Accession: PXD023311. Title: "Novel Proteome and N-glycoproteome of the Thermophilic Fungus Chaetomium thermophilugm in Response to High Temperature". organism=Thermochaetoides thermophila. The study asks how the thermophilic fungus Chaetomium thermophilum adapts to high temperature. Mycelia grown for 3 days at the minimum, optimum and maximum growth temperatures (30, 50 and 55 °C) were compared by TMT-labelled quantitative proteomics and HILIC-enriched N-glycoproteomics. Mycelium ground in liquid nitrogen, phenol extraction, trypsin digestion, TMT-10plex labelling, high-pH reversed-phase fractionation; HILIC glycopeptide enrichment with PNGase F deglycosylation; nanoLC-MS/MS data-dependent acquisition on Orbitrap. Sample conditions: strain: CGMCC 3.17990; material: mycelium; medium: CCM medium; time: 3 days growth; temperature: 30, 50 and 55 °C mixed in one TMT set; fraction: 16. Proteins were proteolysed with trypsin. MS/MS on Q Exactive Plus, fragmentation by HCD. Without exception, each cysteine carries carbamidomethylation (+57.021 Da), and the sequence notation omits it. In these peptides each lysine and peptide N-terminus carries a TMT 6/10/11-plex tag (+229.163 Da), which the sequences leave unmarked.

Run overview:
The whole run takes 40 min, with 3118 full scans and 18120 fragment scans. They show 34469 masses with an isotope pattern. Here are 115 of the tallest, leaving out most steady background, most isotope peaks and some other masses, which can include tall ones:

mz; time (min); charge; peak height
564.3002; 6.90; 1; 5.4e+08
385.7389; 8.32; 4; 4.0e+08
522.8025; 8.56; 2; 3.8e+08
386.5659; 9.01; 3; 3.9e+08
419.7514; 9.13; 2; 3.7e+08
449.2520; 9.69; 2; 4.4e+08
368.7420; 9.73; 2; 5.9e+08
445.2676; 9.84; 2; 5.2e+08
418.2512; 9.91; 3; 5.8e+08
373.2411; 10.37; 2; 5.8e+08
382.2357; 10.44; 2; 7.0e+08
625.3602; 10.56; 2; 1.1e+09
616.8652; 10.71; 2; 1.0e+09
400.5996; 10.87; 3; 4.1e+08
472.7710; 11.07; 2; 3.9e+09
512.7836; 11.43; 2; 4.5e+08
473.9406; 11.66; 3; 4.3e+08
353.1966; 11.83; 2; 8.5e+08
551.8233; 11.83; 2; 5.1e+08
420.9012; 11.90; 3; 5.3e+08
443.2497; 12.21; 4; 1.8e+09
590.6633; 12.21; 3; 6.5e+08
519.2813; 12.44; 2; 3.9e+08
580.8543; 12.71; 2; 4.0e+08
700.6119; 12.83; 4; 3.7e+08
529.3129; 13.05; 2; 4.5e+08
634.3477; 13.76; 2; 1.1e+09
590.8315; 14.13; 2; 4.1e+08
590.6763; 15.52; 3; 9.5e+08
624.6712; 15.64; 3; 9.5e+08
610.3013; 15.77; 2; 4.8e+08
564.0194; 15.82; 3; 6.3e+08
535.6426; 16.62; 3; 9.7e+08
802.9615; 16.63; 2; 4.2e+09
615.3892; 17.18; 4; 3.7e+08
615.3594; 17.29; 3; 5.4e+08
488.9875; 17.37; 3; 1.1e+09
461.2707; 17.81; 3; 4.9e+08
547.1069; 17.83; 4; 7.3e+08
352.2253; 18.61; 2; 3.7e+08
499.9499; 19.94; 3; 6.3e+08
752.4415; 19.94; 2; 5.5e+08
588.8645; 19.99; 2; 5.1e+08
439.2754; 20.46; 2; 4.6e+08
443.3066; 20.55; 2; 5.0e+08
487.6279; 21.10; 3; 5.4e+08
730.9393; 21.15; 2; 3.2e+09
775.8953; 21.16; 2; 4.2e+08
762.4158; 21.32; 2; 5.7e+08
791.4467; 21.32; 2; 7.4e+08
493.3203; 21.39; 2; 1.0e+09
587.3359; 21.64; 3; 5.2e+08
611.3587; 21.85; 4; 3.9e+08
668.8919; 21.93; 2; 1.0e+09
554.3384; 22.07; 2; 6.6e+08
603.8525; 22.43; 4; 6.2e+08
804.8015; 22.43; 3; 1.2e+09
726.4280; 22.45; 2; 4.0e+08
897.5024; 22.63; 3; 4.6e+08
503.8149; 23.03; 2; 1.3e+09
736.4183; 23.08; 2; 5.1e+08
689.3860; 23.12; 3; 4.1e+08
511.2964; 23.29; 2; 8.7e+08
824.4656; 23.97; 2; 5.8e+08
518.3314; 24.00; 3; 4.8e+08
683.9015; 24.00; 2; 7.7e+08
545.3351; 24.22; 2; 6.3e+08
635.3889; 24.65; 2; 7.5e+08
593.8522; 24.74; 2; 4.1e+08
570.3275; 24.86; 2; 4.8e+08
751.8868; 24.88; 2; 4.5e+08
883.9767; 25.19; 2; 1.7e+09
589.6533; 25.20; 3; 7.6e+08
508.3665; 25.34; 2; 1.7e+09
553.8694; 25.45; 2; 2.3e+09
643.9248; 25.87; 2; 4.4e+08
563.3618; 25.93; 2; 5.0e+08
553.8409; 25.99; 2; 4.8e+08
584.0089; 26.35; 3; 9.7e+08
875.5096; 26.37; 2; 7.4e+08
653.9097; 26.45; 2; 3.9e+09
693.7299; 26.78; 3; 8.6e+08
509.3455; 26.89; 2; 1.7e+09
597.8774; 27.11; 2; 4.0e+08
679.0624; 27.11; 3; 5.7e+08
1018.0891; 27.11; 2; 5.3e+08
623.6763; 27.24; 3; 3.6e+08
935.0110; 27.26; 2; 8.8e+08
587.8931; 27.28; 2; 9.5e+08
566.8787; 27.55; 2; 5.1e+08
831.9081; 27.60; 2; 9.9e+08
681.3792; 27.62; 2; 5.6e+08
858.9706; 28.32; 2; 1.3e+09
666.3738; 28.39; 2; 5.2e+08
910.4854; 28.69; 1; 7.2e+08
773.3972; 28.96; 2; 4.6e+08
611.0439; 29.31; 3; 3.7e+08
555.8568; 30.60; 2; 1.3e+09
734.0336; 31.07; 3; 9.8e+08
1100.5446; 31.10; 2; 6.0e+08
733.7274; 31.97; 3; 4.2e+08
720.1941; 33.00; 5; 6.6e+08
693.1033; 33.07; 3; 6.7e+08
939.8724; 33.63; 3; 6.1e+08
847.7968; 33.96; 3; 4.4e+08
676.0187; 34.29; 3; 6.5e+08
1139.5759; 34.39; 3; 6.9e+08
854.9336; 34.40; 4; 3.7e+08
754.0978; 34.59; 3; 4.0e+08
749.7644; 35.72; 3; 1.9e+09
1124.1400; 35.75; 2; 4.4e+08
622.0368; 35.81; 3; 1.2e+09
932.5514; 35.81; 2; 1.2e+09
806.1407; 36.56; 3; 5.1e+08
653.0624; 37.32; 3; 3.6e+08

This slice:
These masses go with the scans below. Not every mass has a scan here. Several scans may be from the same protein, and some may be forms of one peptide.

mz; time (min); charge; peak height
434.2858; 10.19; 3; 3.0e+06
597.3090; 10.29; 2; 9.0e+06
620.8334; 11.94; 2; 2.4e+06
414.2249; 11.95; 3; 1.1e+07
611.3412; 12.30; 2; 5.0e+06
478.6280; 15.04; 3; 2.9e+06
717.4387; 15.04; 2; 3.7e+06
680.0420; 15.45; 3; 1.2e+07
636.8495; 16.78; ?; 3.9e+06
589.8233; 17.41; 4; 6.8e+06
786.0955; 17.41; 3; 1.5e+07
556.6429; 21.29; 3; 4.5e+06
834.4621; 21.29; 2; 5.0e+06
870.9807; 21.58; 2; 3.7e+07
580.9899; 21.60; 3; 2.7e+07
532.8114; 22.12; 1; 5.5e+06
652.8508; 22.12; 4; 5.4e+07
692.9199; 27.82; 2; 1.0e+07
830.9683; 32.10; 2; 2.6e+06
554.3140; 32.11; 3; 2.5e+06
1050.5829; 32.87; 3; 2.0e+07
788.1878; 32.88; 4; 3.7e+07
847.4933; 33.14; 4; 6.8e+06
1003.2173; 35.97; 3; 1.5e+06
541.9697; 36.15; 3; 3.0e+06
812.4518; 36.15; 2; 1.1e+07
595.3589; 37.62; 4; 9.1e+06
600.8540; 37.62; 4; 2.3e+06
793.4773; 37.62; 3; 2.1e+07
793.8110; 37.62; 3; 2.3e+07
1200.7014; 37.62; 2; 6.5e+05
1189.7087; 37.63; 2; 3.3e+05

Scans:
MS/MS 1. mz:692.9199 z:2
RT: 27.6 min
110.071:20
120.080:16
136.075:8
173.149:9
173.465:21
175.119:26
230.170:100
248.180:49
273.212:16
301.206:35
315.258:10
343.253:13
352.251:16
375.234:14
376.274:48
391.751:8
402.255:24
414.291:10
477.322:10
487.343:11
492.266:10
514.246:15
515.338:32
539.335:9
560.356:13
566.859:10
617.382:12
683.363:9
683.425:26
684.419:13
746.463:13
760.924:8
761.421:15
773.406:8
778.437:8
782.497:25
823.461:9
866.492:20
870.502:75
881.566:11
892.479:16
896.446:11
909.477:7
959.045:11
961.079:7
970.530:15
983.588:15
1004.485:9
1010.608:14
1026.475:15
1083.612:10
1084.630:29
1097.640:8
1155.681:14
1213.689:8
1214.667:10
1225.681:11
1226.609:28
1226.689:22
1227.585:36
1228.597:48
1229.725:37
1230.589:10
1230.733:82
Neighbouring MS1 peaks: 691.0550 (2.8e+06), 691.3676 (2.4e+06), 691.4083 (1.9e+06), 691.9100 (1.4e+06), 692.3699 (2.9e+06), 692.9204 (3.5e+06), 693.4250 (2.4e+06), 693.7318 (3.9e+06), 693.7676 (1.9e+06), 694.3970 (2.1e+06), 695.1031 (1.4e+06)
Best candidate: ATLPAVVESLR, probability 0.99
Protein: Elongation factor 3 (CTHT_0030910, G0S468, Chaetomium thermophilum)
What each peak is: y1 175.119, intact tag 230.170, a1 273.212, b1 301.206, y3 375.234, b2 402.255, a3 487.343, b3 515.338, b5 683.425, b6 782.497, y8 870.502, b7 881.566, y9 983.588, b8 1010.608, y10 1084.630, b9 1097.640

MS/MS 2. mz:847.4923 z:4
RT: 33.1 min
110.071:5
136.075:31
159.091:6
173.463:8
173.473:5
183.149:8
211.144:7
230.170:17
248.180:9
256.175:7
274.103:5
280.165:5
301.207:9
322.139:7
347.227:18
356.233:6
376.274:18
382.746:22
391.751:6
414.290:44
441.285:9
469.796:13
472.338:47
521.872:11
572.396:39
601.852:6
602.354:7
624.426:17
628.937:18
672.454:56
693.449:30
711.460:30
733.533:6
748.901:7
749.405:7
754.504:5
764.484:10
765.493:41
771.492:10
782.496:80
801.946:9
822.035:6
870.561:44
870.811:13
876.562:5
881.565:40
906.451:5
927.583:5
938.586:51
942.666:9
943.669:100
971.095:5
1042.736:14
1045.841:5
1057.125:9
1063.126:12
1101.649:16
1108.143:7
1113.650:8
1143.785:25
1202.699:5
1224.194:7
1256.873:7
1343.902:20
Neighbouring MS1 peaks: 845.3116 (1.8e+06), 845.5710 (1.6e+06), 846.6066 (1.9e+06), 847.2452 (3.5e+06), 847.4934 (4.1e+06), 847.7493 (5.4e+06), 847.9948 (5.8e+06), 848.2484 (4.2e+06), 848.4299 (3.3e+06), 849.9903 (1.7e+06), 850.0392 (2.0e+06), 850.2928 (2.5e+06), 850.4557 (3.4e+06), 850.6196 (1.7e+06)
Best candidate: none found

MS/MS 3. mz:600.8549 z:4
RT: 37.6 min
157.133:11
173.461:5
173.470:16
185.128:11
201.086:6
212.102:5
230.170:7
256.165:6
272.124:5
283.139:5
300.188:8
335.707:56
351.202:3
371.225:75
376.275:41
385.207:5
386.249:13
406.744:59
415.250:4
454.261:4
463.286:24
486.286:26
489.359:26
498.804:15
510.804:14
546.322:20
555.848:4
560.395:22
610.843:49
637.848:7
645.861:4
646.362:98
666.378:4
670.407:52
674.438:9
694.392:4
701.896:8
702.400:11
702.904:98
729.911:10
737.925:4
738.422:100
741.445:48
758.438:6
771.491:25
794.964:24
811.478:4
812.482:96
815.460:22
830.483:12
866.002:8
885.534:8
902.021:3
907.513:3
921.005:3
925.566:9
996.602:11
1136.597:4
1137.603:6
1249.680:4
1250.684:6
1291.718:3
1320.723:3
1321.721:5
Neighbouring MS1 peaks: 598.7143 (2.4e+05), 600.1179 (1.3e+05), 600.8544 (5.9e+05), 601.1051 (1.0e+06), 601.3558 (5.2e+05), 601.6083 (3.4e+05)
Best candidate: none found

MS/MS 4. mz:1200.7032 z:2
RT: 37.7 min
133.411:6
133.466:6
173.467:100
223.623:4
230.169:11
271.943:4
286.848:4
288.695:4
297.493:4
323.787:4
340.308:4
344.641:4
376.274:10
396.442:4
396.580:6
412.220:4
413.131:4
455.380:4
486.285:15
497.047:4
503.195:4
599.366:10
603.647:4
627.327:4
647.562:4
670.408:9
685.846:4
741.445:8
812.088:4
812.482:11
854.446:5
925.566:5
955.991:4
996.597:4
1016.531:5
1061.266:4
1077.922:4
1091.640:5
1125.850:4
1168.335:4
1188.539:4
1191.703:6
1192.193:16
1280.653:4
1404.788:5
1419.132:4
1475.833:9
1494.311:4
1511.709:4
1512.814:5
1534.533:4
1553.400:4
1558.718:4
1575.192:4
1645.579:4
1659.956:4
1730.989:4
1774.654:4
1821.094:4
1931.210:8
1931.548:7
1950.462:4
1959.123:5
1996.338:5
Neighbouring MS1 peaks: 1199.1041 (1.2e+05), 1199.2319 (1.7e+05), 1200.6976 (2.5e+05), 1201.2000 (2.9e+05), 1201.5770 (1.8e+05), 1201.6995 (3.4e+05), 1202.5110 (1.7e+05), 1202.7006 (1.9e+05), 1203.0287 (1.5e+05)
Best candidate: NAAIAAALAIAEAINPNAIK and a sodium ion in place of a proton (+21.982 Da), position not fixed by the fragments, probability 0.40
Protein: Elongation factor 3 (CTHT_0030910, G0S468, Chaetomium thermophilum), if the peptide is right
What each peak is: intact tag 230.169, y1 376.274, b3 486.285, b4 599.366, b5 670.408, b6 741.445, b7 812.482, b8 925.566, b9 996.597, precursor-H2O++ 1191.703, precursor-NH3++ 1192.193, y11 1404.788, y12 1475.833, y14 1659.956, y15 1730.989

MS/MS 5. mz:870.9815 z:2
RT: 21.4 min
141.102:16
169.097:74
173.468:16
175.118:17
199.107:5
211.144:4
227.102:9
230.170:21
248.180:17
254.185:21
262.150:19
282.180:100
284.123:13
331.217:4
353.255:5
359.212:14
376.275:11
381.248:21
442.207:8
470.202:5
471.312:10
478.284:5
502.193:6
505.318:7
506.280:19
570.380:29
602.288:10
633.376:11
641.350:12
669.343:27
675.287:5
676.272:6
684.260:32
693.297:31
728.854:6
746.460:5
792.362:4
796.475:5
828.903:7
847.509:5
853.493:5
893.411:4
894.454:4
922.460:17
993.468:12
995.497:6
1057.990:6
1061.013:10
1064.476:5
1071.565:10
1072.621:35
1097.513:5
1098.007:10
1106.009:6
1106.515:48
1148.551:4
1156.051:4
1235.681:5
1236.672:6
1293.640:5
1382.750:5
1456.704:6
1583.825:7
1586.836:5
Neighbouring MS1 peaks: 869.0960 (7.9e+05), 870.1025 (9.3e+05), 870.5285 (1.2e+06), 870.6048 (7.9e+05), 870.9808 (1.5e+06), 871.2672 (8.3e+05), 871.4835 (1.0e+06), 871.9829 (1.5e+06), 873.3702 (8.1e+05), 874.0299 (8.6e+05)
Best candidate: EFYPQTIQEK, probability 0.99
Protein: Glycerol-3-phosphate dehydrogenase [NAD(+)] (CTHT_0056030, G0SC59, Chaetomium thermophilum)
What each peak is: intact tag 230.170, a1 331.217, b1 359.212, y1 376.275, a2 478.284, y2 505.318, b2 506.280, y3 633.376, a3 641.350, b3 669.343, y4 746.460, y5 847.509, b5 894.454, b6 995.497, y7 1072.621, y8 1235.681, y9 1382.750

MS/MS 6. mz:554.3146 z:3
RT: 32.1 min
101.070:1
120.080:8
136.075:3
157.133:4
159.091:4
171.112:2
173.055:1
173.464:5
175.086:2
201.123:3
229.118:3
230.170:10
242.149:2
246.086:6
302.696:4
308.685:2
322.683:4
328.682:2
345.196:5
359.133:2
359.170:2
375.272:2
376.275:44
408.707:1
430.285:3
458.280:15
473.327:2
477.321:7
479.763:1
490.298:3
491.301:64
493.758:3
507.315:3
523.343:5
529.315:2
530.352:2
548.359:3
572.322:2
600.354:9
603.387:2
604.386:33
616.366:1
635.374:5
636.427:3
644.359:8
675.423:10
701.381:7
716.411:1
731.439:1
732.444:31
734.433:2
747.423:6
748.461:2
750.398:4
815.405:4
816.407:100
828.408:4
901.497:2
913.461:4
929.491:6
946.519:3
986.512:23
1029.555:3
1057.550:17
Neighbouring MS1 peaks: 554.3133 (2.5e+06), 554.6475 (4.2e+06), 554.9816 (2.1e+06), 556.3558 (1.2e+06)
Best candidate: DIWGDIGALDK, probability 0.99
Protein: MINDY deubiquitinase domain-containing protein (CTHT_0001620, G0RZ41, Chaetomium thermophilum)
What each peak is: immonium W 159.091, int(IG) 171.112, int(GD) 173.055, int(DI-CO) 201.123, int(DI) 229.118, intact tag 230.170, int(IGA) 242.149, y3++ 302.696, b1 345.196, int(WGD) 359.133, y1 376.275, a2 430.285, b2 458.280, y2 491.301, y3 604.386, a3 616.366, b3 644.359, y4 675.423, b4 701.381, y5 732.444, b5 816.407, a6 901.497, b6 929.491, b7 986.512, a8 1029.555, b8 1057.550

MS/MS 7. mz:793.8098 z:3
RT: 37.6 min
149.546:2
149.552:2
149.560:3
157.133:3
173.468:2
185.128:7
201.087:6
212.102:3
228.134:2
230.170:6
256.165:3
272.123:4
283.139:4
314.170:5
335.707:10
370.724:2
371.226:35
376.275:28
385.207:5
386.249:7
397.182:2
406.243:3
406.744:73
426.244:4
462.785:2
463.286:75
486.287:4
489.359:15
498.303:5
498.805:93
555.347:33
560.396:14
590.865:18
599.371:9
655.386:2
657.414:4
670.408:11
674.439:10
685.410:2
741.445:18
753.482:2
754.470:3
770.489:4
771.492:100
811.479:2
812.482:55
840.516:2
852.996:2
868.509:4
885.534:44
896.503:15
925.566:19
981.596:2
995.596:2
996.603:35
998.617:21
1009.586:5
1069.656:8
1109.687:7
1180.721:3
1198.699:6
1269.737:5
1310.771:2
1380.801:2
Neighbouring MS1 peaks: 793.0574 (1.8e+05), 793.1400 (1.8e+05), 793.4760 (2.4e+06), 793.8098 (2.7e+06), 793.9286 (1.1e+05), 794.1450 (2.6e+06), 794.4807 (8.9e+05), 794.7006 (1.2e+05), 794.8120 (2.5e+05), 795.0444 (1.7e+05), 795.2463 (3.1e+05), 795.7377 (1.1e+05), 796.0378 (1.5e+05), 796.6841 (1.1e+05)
Best candidate: NAAIAAALAIAEAINPNAIK at M+1, probability 0.99
Protein: Elongation factor 3 (CTHT_0030910, G0S468, Chaetomium thermophilum)
What each peak is: int(AI-CO) 157.133, int(AI) 185.128, int(AE) 201.087, int(NP) 212.102, int(IN) 228.134, intact tag 230.170, int(AAI) 256.165, int(AEA) 272.123, int(PNA) 283.139, int(IAE) 314.170, y1 376.275, int(AIAE) 385.207, y5++ 386.249, int(NPNA) 397.182, b3 486.287, y2 489.359, y3 560.396, b4 599.371, y4-NH3 657.414, b5 670.408, y4 674.439, b6 741.445, y5-NH3 754.470, y5 771.492, b7 812.482, y6-NH3 868.509, y6 885.534, b8 925.566, y7-NH3 981.596, b9 996.603, y7 998.617, y19-NH3++ 1009.586, y8 1069.656, b10 1109.687, b11 1180.721, y9 1198.699, y10 1269.737, b13 1380.801

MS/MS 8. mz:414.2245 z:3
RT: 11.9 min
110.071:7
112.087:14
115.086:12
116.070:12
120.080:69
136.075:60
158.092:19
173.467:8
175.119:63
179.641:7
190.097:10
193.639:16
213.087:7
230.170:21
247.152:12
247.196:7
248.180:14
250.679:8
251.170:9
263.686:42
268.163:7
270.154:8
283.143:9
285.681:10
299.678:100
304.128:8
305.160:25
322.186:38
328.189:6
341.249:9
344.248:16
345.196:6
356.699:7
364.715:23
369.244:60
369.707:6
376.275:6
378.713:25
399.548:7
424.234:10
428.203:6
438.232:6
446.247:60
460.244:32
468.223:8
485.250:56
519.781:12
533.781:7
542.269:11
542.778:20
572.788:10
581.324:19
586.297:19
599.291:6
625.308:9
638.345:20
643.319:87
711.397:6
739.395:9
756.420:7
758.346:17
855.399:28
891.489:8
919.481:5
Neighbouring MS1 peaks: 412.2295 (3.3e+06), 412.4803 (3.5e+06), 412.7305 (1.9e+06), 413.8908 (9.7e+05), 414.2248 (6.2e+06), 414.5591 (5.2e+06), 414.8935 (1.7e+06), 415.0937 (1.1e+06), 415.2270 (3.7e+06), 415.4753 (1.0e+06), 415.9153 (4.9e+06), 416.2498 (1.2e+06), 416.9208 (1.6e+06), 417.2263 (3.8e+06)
Best candidate: RPDGTYFR, probability 0.99
Protein: Endo-1,5-alpha-L-arabinanase A (CTHT_0020850, G0S3F7, Chaetomium thermophilum)
What each peak is: immonium R-NH3 112.087, immonium F 120.080, immonium Y 136.075, y1-NH3 158.092, y1 175.119, b1++ 193.639, int(PD) 213.087, intact tag 230.170, b3++ 299.678, y2-NH3 305.160, y2 322.186, b4++ 328.189, b5-H2O++ 369.707, b5++ 378.713, y7++ 428.203, b6++ 460.244, y3-NH3 468.223, y3 485.250, b7++ 533.781, b3-NH3 581.324, y4 586.297, y5-H2O 625.308, b4-NH3 638.345, y5 643.319, b5-NH3 739.395, b5 756.420, y6 758.346, y7 855.399, a6 891.489, b6 919.481

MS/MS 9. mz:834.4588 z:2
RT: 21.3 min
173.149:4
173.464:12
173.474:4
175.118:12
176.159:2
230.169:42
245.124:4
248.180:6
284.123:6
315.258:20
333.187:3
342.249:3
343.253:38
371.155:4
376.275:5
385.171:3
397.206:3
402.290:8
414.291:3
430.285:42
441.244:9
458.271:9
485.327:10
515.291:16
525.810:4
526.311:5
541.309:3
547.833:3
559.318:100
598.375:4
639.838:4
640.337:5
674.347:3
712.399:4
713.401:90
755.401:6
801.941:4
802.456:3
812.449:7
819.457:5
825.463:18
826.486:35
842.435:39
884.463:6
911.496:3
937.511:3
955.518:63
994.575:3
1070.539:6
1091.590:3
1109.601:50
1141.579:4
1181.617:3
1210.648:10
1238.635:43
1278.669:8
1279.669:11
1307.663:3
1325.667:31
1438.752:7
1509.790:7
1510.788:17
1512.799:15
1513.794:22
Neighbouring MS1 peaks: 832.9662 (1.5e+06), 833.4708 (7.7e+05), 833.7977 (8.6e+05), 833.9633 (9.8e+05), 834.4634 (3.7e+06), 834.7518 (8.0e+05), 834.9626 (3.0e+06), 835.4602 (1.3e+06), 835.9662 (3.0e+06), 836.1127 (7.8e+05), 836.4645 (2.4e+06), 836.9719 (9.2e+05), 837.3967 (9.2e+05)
Best candidate: LSPADIPADTPVSR, probability 0.99
Protein: Tetratricopeptide repeat and J domain-containing co-chaperone DNJ1 (CTHT_0048310, G0SAZ2, Chaetomium thermophilum)
What each peak is: y1 175.118, intact tag 230.169, y2-NH3 245.124, int(PAD) 284.123, a1 315.258, b1 343.253, int(SPAD) 371.155, int(PADT) 385.171, int(PADI) 397.206, a2 402.290, b2 430.285, y4-NH3 441.244, y4 458.271, y5-H2O 541.309, y5 559.318, b4 598.375, y6 674.347, b5 713.401, b6 826.486, y8 842.435, y9-H2O 937.511, y9 955.518, b8 994.575, y10 1070.539, b9-H2O 1091.590, b9 1109.601, y11 1141.579, b10 1210.648, y12 1238.635, y13-H2O 1307.663, y13 1325.667

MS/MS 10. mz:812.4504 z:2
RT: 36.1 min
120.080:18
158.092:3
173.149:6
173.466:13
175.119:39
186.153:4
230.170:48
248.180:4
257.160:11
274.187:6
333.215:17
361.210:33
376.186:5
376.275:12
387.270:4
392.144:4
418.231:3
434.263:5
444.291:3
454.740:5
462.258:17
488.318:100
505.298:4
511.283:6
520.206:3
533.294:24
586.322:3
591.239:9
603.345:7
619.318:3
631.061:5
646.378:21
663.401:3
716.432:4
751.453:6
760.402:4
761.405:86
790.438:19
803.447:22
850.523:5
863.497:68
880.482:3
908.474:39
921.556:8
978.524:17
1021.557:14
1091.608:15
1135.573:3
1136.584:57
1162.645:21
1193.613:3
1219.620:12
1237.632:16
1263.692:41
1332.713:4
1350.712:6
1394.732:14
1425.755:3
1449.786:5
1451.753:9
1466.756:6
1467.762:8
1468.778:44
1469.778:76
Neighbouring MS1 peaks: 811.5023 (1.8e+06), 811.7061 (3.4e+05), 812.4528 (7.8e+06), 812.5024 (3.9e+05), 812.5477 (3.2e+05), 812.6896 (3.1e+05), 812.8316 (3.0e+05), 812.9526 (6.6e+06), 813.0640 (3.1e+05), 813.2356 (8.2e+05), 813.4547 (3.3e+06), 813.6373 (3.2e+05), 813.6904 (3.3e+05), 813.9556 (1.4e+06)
Best candidate: MTALDFIDTIVR, probability 0.99
Protein: Elongation factor 3 (CTHT_0030910, G0S468, Chaetomium thermophilum)
What each peak is: immonium F 120.080, y1-NH3 158.092, y1 175.119, intact tag 230.170, y2-NH3 257.160, y2 274.187, a1 333.215, b1 361.210, int(LDF) 376.186, y3 387.270, a2 434.263, b2 462.258, y4 488.318, a3 505.298, b3 533.294, y5-NH3 586.322, y5 603.345, b4 646.378, y6 716.432, b5 761.405, precursor-H2O++ 803.447, y7 863.497, a6 880.482, b6 908.474, y8 978.524, b7 1021.557, y9 1091.608, b8 1136.584, y10 1162.645, b9-H2O 1219.620, b9 1237.632, y11 1263.692, b10-H2O 1332.713, b10 1350.712, b11 1449.786

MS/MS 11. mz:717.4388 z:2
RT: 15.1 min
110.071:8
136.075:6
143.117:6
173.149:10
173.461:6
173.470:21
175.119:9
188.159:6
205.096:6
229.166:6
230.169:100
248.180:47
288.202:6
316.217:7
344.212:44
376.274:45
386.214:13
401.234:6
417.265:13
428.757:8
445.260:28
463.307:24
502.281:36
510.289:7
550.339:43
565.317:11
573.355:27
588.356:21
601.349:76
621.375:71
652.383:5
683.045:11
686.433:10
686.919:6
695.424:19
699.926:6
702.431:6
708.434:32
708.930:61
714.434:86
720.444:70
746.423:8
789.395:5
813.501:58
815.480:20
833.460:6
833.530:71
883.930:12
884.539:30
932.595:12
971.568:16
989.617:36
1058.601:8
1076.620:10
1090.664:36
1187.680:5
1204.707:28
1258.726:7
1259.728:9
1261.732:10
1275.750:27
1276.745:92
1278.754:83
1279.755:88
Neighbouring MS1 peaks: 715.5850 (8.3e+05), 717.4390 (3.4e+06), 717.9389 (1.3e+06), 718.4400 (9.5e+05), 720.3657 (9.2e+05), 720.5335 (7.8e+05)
Best candidate: NTGVIVASSK, probability 0.99
Protein: Pre-mRNA-splicing factor CWC24 (CTHT_0011920, G0S108, Chaetomium thermophilum)
What each peak is: intact tag 230.169, a1 316.217, b1 344.212, y1 376.274, y6++ 417.265, b2 445.260, y2 463.307, b3 502.281, y3 550.339, a4 573.355, b4 601.349, y4 621.375, a5 686.433, y5-H2O 702.431, precursor-H2O++ 708.434, precursor-NH3++ 708.930, b5 714.434, y5 720.444, b6 813.501, y6 833.530, b7 884.539, y7 932.595, b8 971.568, y8 989.617, b9 1058.601, y9 1090.664

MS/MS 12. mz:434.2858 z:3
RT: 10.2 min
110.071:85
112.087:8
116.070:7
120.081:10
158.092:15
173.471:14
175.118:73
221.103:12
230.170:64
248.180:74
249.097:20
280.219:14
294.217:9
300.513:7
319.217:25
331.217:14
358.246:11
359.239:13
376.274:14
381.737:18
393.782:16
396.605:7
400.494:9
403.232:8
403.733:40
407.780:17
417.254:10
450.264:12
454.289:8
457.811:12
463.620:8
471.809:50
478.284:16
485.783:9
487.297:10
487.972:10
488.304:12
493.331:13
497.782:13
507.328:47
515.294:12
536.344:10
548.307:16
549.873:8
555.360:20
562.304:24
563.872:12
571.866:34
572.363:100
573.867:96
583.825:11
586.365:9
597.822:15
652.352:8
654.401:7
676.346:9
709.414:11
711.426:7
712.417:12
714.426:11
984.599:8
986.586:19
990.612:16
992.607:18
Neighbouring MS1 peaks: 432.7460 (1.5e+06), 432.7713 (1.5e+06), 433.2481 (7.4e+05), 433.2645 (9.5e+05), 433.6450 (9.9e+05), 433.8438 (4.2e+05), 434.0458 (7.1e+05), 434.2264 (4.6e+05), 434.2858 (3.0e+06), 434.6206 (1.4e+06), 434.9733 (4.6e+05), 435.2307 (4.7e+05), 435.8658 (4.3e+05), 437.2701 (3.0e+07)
Best candidate: KQVQALR, probability 0.99
Protein: Tetratricopeptide repeat and J domain-containing co-chaperone DNJ1 (CTHT_0048310, G0SAZ2, Chaetomium thermophilum)
What each peak is: immonium R-NH3 112.087, y1-NH3 158.092, y1 175.118, intact tag 230.170, b1++ 294.217, b2++ 358.246, y3 359.239, b3++ 407.780, b4++ 471.809, y4 487.297, b5++ 507.328, b6-NH3++ 555.360, b6++ 563.872, y5 586.365, y6 714.426

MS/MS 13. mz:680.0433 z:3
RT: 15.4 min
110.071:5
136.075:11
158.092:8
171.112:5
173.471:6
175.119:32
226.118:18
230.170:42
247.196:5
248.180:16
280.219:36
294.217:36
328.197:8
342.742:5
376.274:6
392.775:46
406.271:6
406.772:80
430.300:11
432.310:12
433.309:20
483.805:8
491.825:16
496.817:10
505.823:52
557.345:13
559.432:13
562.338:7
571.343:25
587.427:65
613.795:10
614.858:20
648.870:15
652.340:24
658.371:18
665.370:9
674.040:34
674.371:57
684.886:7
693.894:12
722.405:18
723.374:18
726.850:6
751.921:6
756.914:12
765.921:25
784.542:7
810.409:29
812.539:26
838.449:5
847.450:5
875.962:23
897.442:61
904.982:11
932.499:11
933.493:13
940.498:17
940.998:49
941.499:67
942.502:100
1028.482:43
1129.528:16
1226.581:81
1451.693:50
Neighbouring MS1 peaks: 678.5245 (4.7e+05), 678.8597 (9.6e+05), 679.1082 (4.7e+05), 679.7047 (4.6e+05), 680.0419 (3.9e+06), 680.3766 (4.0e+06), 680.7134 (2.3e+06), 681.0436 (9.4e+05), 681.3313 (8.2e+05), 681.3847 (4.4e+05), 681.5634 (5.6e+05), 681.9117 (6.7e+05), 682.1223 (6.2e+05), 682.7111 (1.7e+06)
Best candidate: KPQPTMSSAGSYGLR, probability 0.99
Protein: Uncharacterized protein (CTHT_0038060, G0S898, Chaetomium thermophilum)
What each peak is: immonium Y 136.075, y1-NH3 158.092, int(GL) 171.112, y1 175.119, int(PQ) 226.118, intact tag 230.170, b1++ 294.217, y3-NH3 328.197, b2++ 342.742, b3++ 406.772, b5-H2O++ 496.817, b5++ 505.823, a1 559.432, b6-H2O++ 562.338, b6++ 571.343, b1 587.427, y12++ 613.795, b7++ 614.858, y6 652.340, b8++ 658.371, precursor-H2O+++ 674.040, precursor-NH3+++ 674.371, b9-H2O++ 684.886, b9++ 693.894, b10++ 722.405, y7 723.374, b11-H2O++ 756.914, b11++ 765.921, a3 784.542, y8 810.409, b3 812.539, b12-H2O++ 838.449, b12++ 847.450, b13++ 875.962, y9 897.442, b14++ 932.499, y10 1028.482, y11 1129.528, y12 1226.581, y14 1451.693

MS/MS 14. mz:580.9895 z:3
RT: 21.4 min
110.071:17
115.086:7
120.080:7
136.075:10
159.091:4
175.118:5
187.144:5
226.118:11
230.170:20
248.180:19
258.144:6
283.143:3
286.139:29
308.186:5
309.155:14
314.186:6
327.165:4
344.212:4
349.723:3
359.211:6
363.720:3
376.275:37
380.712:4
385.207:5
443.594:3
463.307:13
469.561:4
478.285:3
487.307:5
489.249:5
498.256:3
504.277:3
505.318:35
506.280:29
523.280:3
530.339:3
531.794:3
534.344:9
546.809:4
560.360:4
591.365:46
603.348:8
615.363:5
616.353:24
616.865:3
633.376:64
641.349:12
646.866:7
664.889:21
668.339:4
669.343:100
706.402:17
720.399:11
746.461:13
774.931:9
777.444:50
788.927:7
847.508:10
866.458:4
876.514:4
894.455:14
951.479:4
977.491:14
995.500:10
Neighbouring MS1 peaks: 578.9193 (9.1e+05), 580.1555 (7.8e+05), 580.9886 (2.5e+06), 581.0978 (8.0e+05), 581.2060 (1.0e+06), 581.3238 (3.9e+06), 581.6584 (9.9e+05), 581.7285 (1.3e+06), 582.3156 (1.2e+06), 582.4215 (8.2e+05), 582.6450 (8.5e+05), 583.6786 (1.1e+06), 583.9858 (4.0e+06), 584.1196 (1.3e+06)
Same neutral mass as scan 5, at another charge and at about the same time. Recurring here: scan 5's b3, b5, b6, y1, y2, y3, y4 and y5.
Best candidate: EFYPQTIQEK, probability 0.99
Protein: Glycerol-3-phosphate dehydrogenase [NAD(+)] (CTHT_0056030, G0SC59, Chaetomium thermophilum)
What each peak is: immonium F 120.080, immonium Y 136.075, int(PQ) 226.118, intact tag 230.170, y3-H2O++ 308.186, int(PQT-H2O) 309.155, int(PQT) 327.165, b1 359.211, y1 376.275, a2 478.285, y2-H2O 487.307, y2 505.318, b2 506.280, y3-H2O 615.363, y3-NH3 616.353, y3 633.376, a3 641.349, b3 669.343, y4 746.461, y5 847.508, a5 866.458, b5 894.455, b6-H2O 977.491, b6 995.500

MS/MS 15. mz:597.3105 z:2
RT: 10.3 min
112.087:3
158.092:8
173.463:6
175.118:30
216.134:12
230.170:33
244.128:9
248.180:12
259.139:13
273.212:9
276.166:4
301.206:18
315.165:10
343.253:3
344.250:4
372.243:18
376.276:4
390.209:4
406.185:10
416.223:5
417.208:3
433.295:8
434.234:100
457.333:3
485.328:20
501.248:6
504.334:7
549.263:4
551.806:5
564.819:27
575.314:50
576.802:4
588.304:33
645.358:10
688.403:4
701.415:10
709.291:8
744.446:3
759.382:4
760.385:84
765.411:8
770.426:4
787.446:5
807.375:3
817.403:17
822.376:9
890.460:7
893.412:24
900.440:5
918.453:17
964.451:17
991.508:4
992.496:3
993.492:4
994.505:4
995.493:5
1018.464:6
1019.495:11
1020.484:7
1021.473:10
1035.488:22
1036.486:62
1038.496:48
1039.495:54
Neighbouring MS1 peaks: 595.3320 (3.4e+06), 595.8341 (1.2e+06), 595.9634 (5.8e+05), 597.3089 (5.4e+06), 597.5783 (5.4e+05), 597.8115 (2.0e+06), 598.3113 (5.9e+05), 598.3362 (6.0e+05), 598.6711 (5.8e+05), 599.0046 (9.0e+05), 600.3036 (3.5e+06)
Best candidate: AALCDGTTR, probability 0.99
Protein: Queuine tRNA-ribosyltransferase-like protein (CTHT_0066670, G0SGK6, Chaetomium thermophilum)
What each peak is: immonium R-NH3 112.087, y1-NH3 158.092, y1 175.118, intact tag 230.170, y2-NH3 259.139, a1 273.212, y2 276.166, b1 301.206, a2 344.250, b2 372.243, y4-H2O 416.223, y4-NH3 417.208, y4 434.234, a3 457.333, b3 485.328, y5 549.263, precursor-H2O++ 588.304, b4 645.358, y6 709.291, b5 760.385, b6 817.403, y7 822.376, a7 890.460, y8 893.412, b7-H2O 900.440, b7 918.453, a8 991.508, b8 1019.495

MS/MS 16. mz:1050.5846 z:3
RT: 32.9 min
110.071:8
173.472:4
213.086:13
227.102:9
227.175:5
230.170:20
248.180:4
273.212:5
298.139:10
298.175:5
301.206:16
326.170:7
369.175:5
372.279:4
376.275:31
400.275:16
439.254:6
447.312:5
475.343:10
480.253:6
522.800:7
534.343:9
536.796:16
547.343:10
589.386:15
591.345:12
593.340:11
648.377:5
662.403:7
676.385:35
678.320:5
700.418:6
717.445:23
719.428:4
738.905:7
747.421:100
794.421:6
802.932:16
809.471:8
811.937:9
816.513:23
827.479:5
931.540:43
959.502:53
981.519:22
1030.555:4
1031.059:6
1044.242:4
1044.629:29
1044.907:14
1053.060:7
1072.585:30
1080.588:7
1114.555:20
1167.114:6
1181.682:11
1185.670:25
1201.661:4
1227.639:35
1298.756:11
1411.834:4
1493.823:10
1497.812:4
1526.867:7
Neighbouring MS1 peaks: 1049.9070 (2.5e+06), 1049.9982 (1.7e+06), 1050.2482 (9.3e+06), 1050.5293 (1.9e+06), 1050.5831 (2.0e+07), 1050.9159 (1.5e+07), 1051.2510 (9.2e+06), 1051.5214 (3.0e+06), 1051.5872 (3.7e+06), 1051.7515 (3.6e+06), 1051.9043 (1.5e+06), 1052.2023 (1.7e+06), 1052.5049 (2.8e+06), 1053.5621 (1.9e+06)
Best candidate: AVFEAPDILLLDEPTNHLDVQNVK at M+1, probability 0.99
Protein: Elongation factor 3 (CTHT_0030910, G0S468, Chaetomium thermophilum)
What each peak is: immonium H 110.071, int(PD) 213.086, int(EP) 227.102, int(IL) 227.175, intact tag 230.170, a1 273.212, int(EAP) 298.139, b1 301.206, int(PDI) 326.170, a2 372.279, y1 376.275, b2 400.275, int(PDIL) 439.254, y2 475.343, b3 547.343, y3 589.386, y8++ 591.345, b4 676.385, int(PTNHLD) 678.320, y4-NH3 700.418, y4 717.445, a5 719.428, y11-NH3++ 738.905, b5 747.421, y12-H2O++ 802.932, y12++ 811.937, y5 816.513, y6 931.540, b7 959.502, y16-NH3++ 1030.555, y16-NH3++ isotope 1031.059, precursor-H2O+++ 1044.242, y7 1044.629, b17++ 1053.060, b8 1072.585, b19++ 1167.114, y8 1181.682, b9 1185.670, y19++ 1201.661, b10 1298.756, b11 1411.834, y11 1493.823, b12 1526.867

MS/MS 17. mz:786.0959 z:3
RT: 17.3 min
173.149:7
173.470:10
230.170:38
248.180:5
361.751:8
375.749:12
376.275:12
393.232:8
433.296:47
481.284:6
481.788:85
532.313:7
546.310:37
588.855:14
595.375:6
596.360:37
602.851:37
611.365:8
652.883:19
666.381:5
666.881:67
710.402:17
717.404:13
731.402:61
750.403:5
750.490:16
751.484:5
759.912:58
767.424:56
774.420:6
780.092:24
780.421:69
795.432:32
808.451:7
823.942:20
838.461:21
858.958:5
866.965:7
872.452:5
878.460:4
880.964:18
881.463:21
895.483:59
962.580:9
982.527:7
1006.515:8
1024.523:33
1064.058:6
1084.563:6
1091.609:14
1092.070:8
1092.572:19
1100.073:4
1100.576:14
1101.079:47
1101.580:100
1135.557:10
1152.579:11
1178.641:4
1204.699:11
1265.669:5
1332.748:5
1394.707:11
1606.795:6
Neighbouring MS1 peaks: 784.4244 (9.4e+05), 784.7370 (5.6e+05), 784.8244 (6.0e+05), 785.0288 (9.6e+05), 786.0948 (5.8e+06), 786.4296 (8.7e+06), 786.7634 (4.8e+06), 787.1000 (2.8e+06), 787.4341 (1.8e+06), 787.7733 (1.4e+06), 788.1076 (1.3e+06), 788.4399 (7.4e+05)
Best candidate: YKPDELQEGAGNYGK, probability 0.99
Protein: 5'-nucleotidase-like protein (CTHT_0072030, G0SFT2, Chaetomium thermophilum)
What each peak is: intact tag 230.170, b2++ 375.749, y1 376.275, b1 393.232, y2 433.296, b4++ 481.788, b5++ 546.310, y3 596.360, b6++ 602.851, b7++ 666.881, y4 710.402, b8++ 731.402, y5-NH3 750.403, b2 750.490, b9++ 759.912, y5 767.424, precursor-H2O+++ 780.092, precursor-NH3+++ 780.421, b10++ 795.432, b11++ 823.942, y6 838.461, b12-NH3++ 872.452, y7-NH3 878.460, b12++ 880.964, b12++ isotope 881.463, y7 895.483, y14++ 982.527, y8-H2O 1006.515, y8 1024.523, b5 1091.609, y9-NH3 1135.557, y9 1152.579, precursor++ 1178.641, b6 1204.699, y10 1265.669, b7 1332.748, y11 1394.707, y13 1606.795

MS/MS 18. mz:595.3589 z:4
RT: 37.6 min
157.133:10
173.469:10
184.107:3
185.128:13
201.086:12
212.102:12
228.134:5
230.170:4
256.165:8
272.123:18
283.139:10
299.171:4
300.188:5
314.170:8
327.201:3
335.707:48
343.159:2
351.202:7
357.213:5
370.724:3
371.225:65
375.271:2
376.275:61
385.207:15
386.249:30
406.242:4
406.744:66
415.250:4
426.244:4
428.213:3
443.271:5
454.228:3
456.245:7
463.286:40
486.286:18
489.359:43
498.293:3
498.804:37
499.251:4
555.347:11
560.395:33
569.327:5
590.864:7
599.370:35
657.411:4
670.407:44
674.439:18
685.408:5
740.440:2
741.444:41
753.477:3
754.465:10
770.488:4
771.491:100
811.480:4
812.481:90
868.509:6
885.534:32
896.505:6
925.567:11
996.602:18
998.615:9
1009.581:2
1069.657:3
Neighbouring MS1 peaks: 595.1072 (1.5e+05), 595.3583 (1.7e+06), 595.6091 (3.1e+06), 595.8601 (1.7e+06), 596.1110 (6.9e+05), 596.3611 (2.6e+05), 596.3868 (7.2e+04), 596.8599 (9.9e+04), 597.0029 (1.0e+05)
Best candidate: NAAIAAALAIAEAINPNAIK, probability 0.99
Protein: Elongation factor 3 (CTHT_0030910, G0S468, Chaetomium thermophilum)
What each peak is: int(AI-CO) 157.133, int(NP-CO) 184.107, int(AI) 185.128, int(AE) 201.086, int(NP) 212.102, int(IN) 228.134, intact tag 230.170, int(AAI) 256.165, int(AEA) 272.123, int(PNA) 283.139, int(AIN) 299.171, int(IAE) 314.170, int(AAIA) 327.201, y1 376.275, int(AIAE) 385.207, y5++ 386.249, b2 415.250, int(EAIN) 428.213, y6++ 443.271, b3 486.286, y2 489.359, y3 560.395, b4 599.370, y4-NH3 657.411, b5 670.407, y4 674.439, b6 741.444, y5-NH3 754.465, y5 771.491, b7 812.481, y6-NH3 868.509, y6 885.534, b8 925.567, b9 996.602, y7 998.615, y8 1069.657

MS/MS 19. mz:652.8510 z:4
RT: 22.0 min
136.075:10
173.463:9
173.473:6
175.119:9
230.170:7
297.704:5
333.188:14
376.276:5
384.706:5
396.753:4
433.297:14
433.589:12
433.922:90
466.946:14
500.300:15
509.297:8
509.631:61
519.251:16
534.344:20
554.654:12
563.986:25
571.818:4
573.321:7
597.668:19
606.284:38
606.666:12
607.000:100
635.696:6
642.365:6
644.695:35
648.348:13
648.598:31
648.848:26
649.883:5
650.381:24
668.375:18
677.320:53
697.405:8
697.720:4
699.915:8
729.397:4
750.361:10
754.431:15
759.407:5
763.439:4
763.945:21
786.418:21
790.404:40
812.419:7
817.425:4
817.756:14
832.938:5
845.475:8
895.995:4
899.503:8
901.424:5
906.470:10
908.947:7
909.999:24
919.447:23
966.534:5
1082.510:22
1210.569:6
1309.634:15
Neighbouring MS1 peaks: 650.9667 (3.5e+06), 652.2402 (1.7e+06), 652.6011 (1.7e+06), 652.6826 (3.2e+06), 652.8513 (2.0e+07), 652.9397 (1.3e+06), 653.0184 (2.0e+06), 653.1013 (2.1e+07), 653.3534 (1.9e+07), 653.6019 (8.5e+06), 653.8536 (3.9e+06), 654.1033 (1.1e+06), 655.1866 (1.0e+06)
Best candidate: no reliable match
Part of the spectrum fits: SDPLSGISSEGYTGK, 3+, precursor 652.68. Ions: y1 376.276, y2 433.297, y3 534.344, b4 642.365, y4 697.405, b5 729.397, y5 754.431, b6 786.418, b7 899.503

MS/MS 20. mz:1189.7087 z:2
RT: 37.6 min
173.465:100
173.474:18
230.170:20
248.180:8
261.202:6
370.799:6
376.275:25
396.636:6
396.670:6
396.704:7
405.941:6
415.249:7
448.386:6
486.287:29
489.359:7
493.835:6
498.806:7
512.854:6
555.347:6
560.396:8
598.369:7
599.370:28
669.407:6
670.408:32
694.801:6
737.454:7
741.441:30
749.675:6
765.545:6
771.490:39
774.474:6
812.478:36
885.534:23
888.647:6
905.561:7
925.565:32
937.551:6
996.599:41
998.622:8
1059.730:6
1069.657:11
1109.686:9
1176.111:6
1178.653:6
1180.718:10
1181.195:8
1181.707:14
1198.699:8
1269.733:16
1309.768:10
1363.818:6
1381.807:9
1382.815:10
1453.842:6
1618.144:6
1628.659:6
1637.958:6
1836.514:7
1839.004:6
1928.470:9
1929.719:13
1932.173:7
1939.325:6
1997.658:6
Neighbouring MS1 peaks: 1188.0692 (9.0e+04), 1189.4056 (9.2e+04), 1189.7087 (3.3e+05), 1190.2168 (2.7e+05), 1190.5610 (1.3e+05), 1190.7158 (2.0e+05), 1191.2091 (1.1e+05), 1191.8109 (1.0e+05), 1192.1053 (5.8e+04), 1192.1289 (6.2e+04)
Same neutral mass as scan 18, at another charge and at about the same time. Shared peaks include that scan's b9, y1, y2, y3, y5, y6, y7 and y8.
Best candidate: NAAIAAALAIAEAINPNAIK, probability 0.99
Protein: Elongation factor 3 (CTHT_0030910, G0S468, Chaetomium thermophilum)
What each peak is: intact tag 230.170, y1 376.275, b2 415.249, b3 486.287, y2 489.359, y3 560.396, b4 599.370, b5 670.408, b6 741.441, y5 771.490, b7 812.478, y6 885.534, b8 925.565, b9 996.599, y7 998.622, y8 1069.657, b10 1109.686, b11 1180.718, precursor-NH3++ 1181.195, y9 1198.699, y10 1269.733, b12 1309.768, y11 1382.815, y12 1453.842, y14 1637.958

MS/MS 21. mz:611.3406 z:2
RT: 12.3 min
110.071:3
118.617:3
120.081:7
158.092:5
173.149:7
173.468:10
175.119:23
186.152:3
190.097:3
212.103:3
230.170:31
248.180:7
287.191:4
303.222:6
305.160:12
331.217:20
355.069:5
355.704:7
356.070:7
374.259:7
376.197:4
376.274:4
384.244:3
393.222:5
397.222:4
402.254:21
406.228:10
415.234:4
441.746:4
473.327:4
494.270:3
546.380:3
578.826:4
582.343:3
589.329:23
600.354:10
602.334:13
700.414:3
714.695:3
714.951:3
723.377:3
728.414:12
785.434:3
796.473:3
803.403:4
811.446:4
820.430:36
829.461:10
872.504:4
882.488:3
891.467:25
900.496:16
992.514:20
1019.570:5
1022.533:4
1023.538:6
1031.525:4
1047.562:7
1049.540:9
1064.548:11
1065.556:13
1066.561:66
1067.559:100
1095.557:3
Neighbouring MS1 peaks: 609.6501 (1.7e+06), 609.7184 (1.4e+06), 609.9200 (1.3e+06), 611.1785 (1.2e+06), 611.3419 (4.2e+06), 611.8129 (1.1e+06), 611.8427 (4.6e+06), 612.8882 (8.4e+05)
Best candidate: TAPTQTAFR, probability 0.99
Protein: Elongation factor 3 (CTHT_0030910, G0S468, Chaetomium thermophilum)
What each peak is: immonium F 120.081, y1-NH3 158.092, y1 175.119, intact tag 230.170, a1 303.222, y2-NH3 305.160, b1 331.217, a2 374.259, y3-NH3 376.197, b2-H2O 384.244, y3 393.222, b2 402.254, y4 494.270, b4-H2O 582.343, b4 600.354, precursor-H2O++ 602.334, a5 700.414, y6 723.377, b5 728.414, y7-NH3 803.403, b6-H2O 811.446, y7 820.430, b6 829.461, a7 872.504, b7-H2O 882.488, y8 891.467, b7 900.496, a8 1019.570, b8 1047.562

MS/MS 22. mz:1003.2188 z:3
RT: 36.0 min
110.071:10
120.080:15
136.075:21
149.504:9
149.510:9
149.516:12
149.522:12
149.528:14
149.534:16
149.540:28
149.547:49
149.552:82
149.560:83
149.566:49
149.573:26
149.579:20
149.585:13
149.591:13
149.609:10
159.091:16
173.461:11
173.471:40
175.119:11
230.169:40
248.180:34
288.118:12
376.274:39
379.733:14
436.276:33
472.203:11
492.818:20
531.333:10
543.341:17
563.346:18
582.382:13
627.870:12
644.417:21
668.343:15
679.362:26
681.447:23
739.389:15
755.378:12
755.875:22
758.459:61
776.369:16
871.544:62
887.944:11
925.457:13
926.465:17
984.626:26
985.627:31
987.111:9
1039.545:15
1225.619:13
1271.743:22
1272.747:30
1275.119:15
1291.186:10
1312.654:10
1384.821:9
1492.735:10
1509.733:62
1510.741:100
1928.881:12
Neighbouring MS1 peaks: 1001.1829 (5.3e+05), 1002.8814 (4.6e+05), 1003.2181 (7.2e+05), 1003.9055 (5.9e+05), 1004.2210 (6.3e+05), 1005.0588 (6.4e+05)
Best candidate: STLINLLTGELIPTSGEIWAHENIR at M+1, probability 0.99
Protein: Elongation factor 3 (CTHT_0030910, G0S468, Chaetomium thermophilum)
What each peak is: immonium H 110.071, immonium W 159.091, y1 175.119, intact tag 230.169, int(TGE) 288.118, int(PTSGE) 472.203, b3 531.333, b4 644.417, y5 668.343, y6 739.389, y13++ 755.378, y13++ isotope 755.875, b5 758.459, b6 871.544, y7 925.457, y7 isotope 926.465, b7 984.626, b7 isotope 985.627, b10 1271.743, b10 isotope 1272.747, b11 1384.821, y13 1509.733, y13 isotope 1510.741

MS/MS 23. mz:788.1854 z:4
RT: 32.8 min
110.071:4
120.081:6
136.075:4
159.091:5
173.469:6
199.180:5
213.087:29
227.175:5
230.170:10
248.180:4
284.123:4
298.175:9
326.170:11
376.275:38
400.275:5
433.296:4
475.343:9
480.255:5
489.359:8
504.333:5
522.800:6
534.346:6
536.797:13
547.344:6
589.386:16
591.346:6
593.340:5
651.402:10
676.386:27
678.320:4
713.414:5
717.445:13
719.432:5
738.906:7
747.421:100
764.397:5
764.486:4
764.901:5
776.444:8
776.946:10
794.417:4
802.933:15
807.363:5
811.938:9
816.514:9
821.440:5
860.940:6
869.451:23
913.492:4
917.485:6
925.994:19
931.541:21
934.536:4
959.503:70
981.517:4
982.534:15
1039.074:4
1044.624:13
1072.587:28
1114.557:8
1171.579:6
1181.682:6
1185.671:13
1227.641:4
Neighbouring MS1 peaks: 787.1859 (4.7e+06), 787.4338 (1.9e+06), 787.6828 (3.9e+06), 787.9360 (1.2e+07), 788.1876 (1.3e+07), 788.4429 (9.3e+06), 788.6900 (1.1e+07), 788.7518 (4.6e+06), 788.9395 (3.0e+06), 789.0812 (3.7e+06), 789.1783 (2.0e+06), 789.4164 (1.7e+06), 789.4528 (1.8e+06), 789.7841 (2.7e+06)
Best candidate: AVFEAPDILLLDEPTNHLDVQNVK at M+1, probability 0.99
Protein: Elongation factor 3 (CTHT_0030910, G0S468, Chaetomium thermophilum)
What each peak is: immonium H 110.071, immonium F 120.081, int(IL-CO) 199.180, int(PD) 213.087, int(IL) 227.175, intact tag 230.170, int(APD) 284.123, int(PDI) 326.170, y1 376.275, b2 400.275, y2 475.343, b3 547.344, y3 589.386, y8++ 591.346, b4 676.386, int(PTNHLD) 678.320, y4 717.445, a5 719.432, y11-NH3++ 738.906, b5 747.421, y12-H2O++ 802.933, y12++ 811.938, y5 816.514, y13-NH3++ 860.940, y13++ 869.451, y14-NH3++ 917.485, y14++ 925.994, y6 931.541, b7 959.503, y15++ 982.534, y16++ 1039.074, y7 1044.624, b8 1072.587, y8 1181.682, b9 1185.671

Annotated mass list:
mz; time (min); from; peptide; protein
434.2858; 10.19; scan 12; KQVQALR; Tetratricopeptide repeat and J domain-containing co-chaperone DNJ1 (G0SAZ2)
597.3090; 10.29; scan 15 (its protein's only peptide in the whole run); AALCDGTTR; Queuine tRNA-ribosyltransferase-like protein (G0SGK6) (rests on one peptide)
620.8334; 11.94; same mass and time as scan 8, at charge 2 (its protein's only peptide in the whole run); RPDGTYFR; Endo-1,5-alpha-L-arabinanase A (G0S3F7) (rests on one peptide)
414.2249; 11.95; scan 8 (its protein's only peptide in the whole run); RPDGTYFR; Endo-1,5-alpha-L-arabinanase A (G0S3F7) (rests on one peptide)
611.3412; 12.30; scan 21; TAPTQTAFR; Elongation factor 3 (G0S468)
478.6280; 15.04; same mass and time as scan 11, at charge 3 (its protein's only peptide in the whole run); NTGVIVASSK; Pre-mRNA-splicing factor CWC24 (G0S108) (rests on one peptide)
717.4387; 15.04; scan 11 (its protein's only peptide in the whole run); NTGVIVASSK; Pre-mRNA-splicing factor CWC24 (G0S108) (rests on one peptide)
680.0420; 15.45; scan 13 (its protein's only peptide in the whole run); KPQPTMSSAGSYGLR; Uncharacterized protein (G0S898) (rests on one peptide)
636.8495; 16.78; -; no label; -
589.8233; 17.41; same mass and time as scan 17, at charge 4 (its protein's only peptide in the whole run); YKPDELQEGAGNYGK; 5'-nucleotidase-like protein (G0SFT2) (rests on one peptide)
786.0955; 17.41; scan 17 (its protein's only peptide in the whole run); YKPDELQEGAGNYGK; 5'-nucleotidase-like protein (G0SFT2) (rests on one peptide)
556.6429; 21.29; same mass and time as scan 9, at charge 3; LSPADIPADTPVSR; Tetratricopeptide repeat and J domain-containing co-chaperone DNJ1 (G0SAZ2)
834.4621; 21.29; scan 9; LSPADIPADTPVSR; Tetratricopeptide repeat and J domain-containing co-chaperone DNJ1 (G0SAZ2)
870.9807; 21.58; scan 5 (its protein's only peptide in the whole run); EFYPQTIQEK; Glycerol-3-phosphate dehydrogenase [NAD(+)] (G0SC59) (rests on one peptide)
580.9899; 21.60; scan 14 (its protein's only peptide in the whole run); EFYPQTIQEK; Glycerol-3-phosphate dehydrogenase [NAD(+)] (G0SC59) (rests on one peptide)
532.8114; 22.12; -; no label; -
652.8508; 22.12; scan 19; no label; -
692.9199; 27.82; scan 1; ATLPAVVESLR; Elongation factor 3 (G0S468)
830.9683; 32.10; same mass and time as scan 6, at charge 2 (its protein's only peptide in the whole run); DIWGDIGALDK; MINDY deubiquitinase domain-containing protein (G0RZ41) (rests on one peptide)
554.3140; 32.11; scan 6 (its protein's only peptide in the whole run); DIWGDIGALDK; MINDY deubiquitinase domain-containing protein (G0RZ41) (rests on one peptide)
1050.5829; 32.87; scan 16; AVFEAPDILLLDEPTNHLDVQNVK at M+1; Elongation factor 3 (G0S468)
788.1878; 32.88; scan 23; AVFEAPDILLLDEPTNHLDVQNVK at M+1; Elongation factor 3 (G0S468)
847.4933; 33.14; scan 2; no label; -
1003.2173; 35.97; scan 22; STLINLLTGELIPTSGEIWAHENIR at M+1; Elongation factor 3 (G0S468)
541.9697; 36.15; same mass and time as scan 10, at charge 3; MTALDFIDTIVR; Elongation factor 3 (G0S468)
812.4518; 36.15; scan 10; MTALDFIDTIVR; Elongation factor 3 (G0S468)
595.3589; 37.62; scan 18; NAAIAAALAIAEAINPNAIK; Elongation factor 3 (G0S468)
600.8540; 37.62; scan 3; no label; -
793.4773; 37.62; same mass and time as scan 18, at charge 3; NAAIAAALAIAEAINPNAIK; Elongation factor 3 (G0S468)
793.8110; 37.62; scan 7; NAAIAAALAIAEAINPNAIK at M+1; Elongation factor 3 (G0S468)
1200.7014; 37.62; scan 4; NAAIAAALAIAEAINPNAIK + a sodium ion in place of a proton (+21.982 Da) (site open) (only a guess); Elongation factor 3 (G0S468), if the peptide is right
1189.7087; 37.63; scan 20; NAAIAAALAIAEAINPNAIK; Elongation factor 3 (G0S468)

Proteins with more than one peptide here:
- Scans 1, 7, 10, 16, 18, 20, 21, 22 and 23: 6 peptides of Elongation factor 3 (CTHT_0030910, G0S468, Chaetomium thermophilum). These scans cover residues 121-151, 160-180, 576-599 and 727-751 of its 1062 residues. Scan 4 may belong here too.
- Scans 9 and 12: 2 peptides of Tetratricopeptide repeat and J domain-containing co-chaperone DNJ1 (CTHT_0048310, G0SAZ2, Chaetomium thermophilum). These scans cover residues 24-37 and 294-300 of its 526 residues.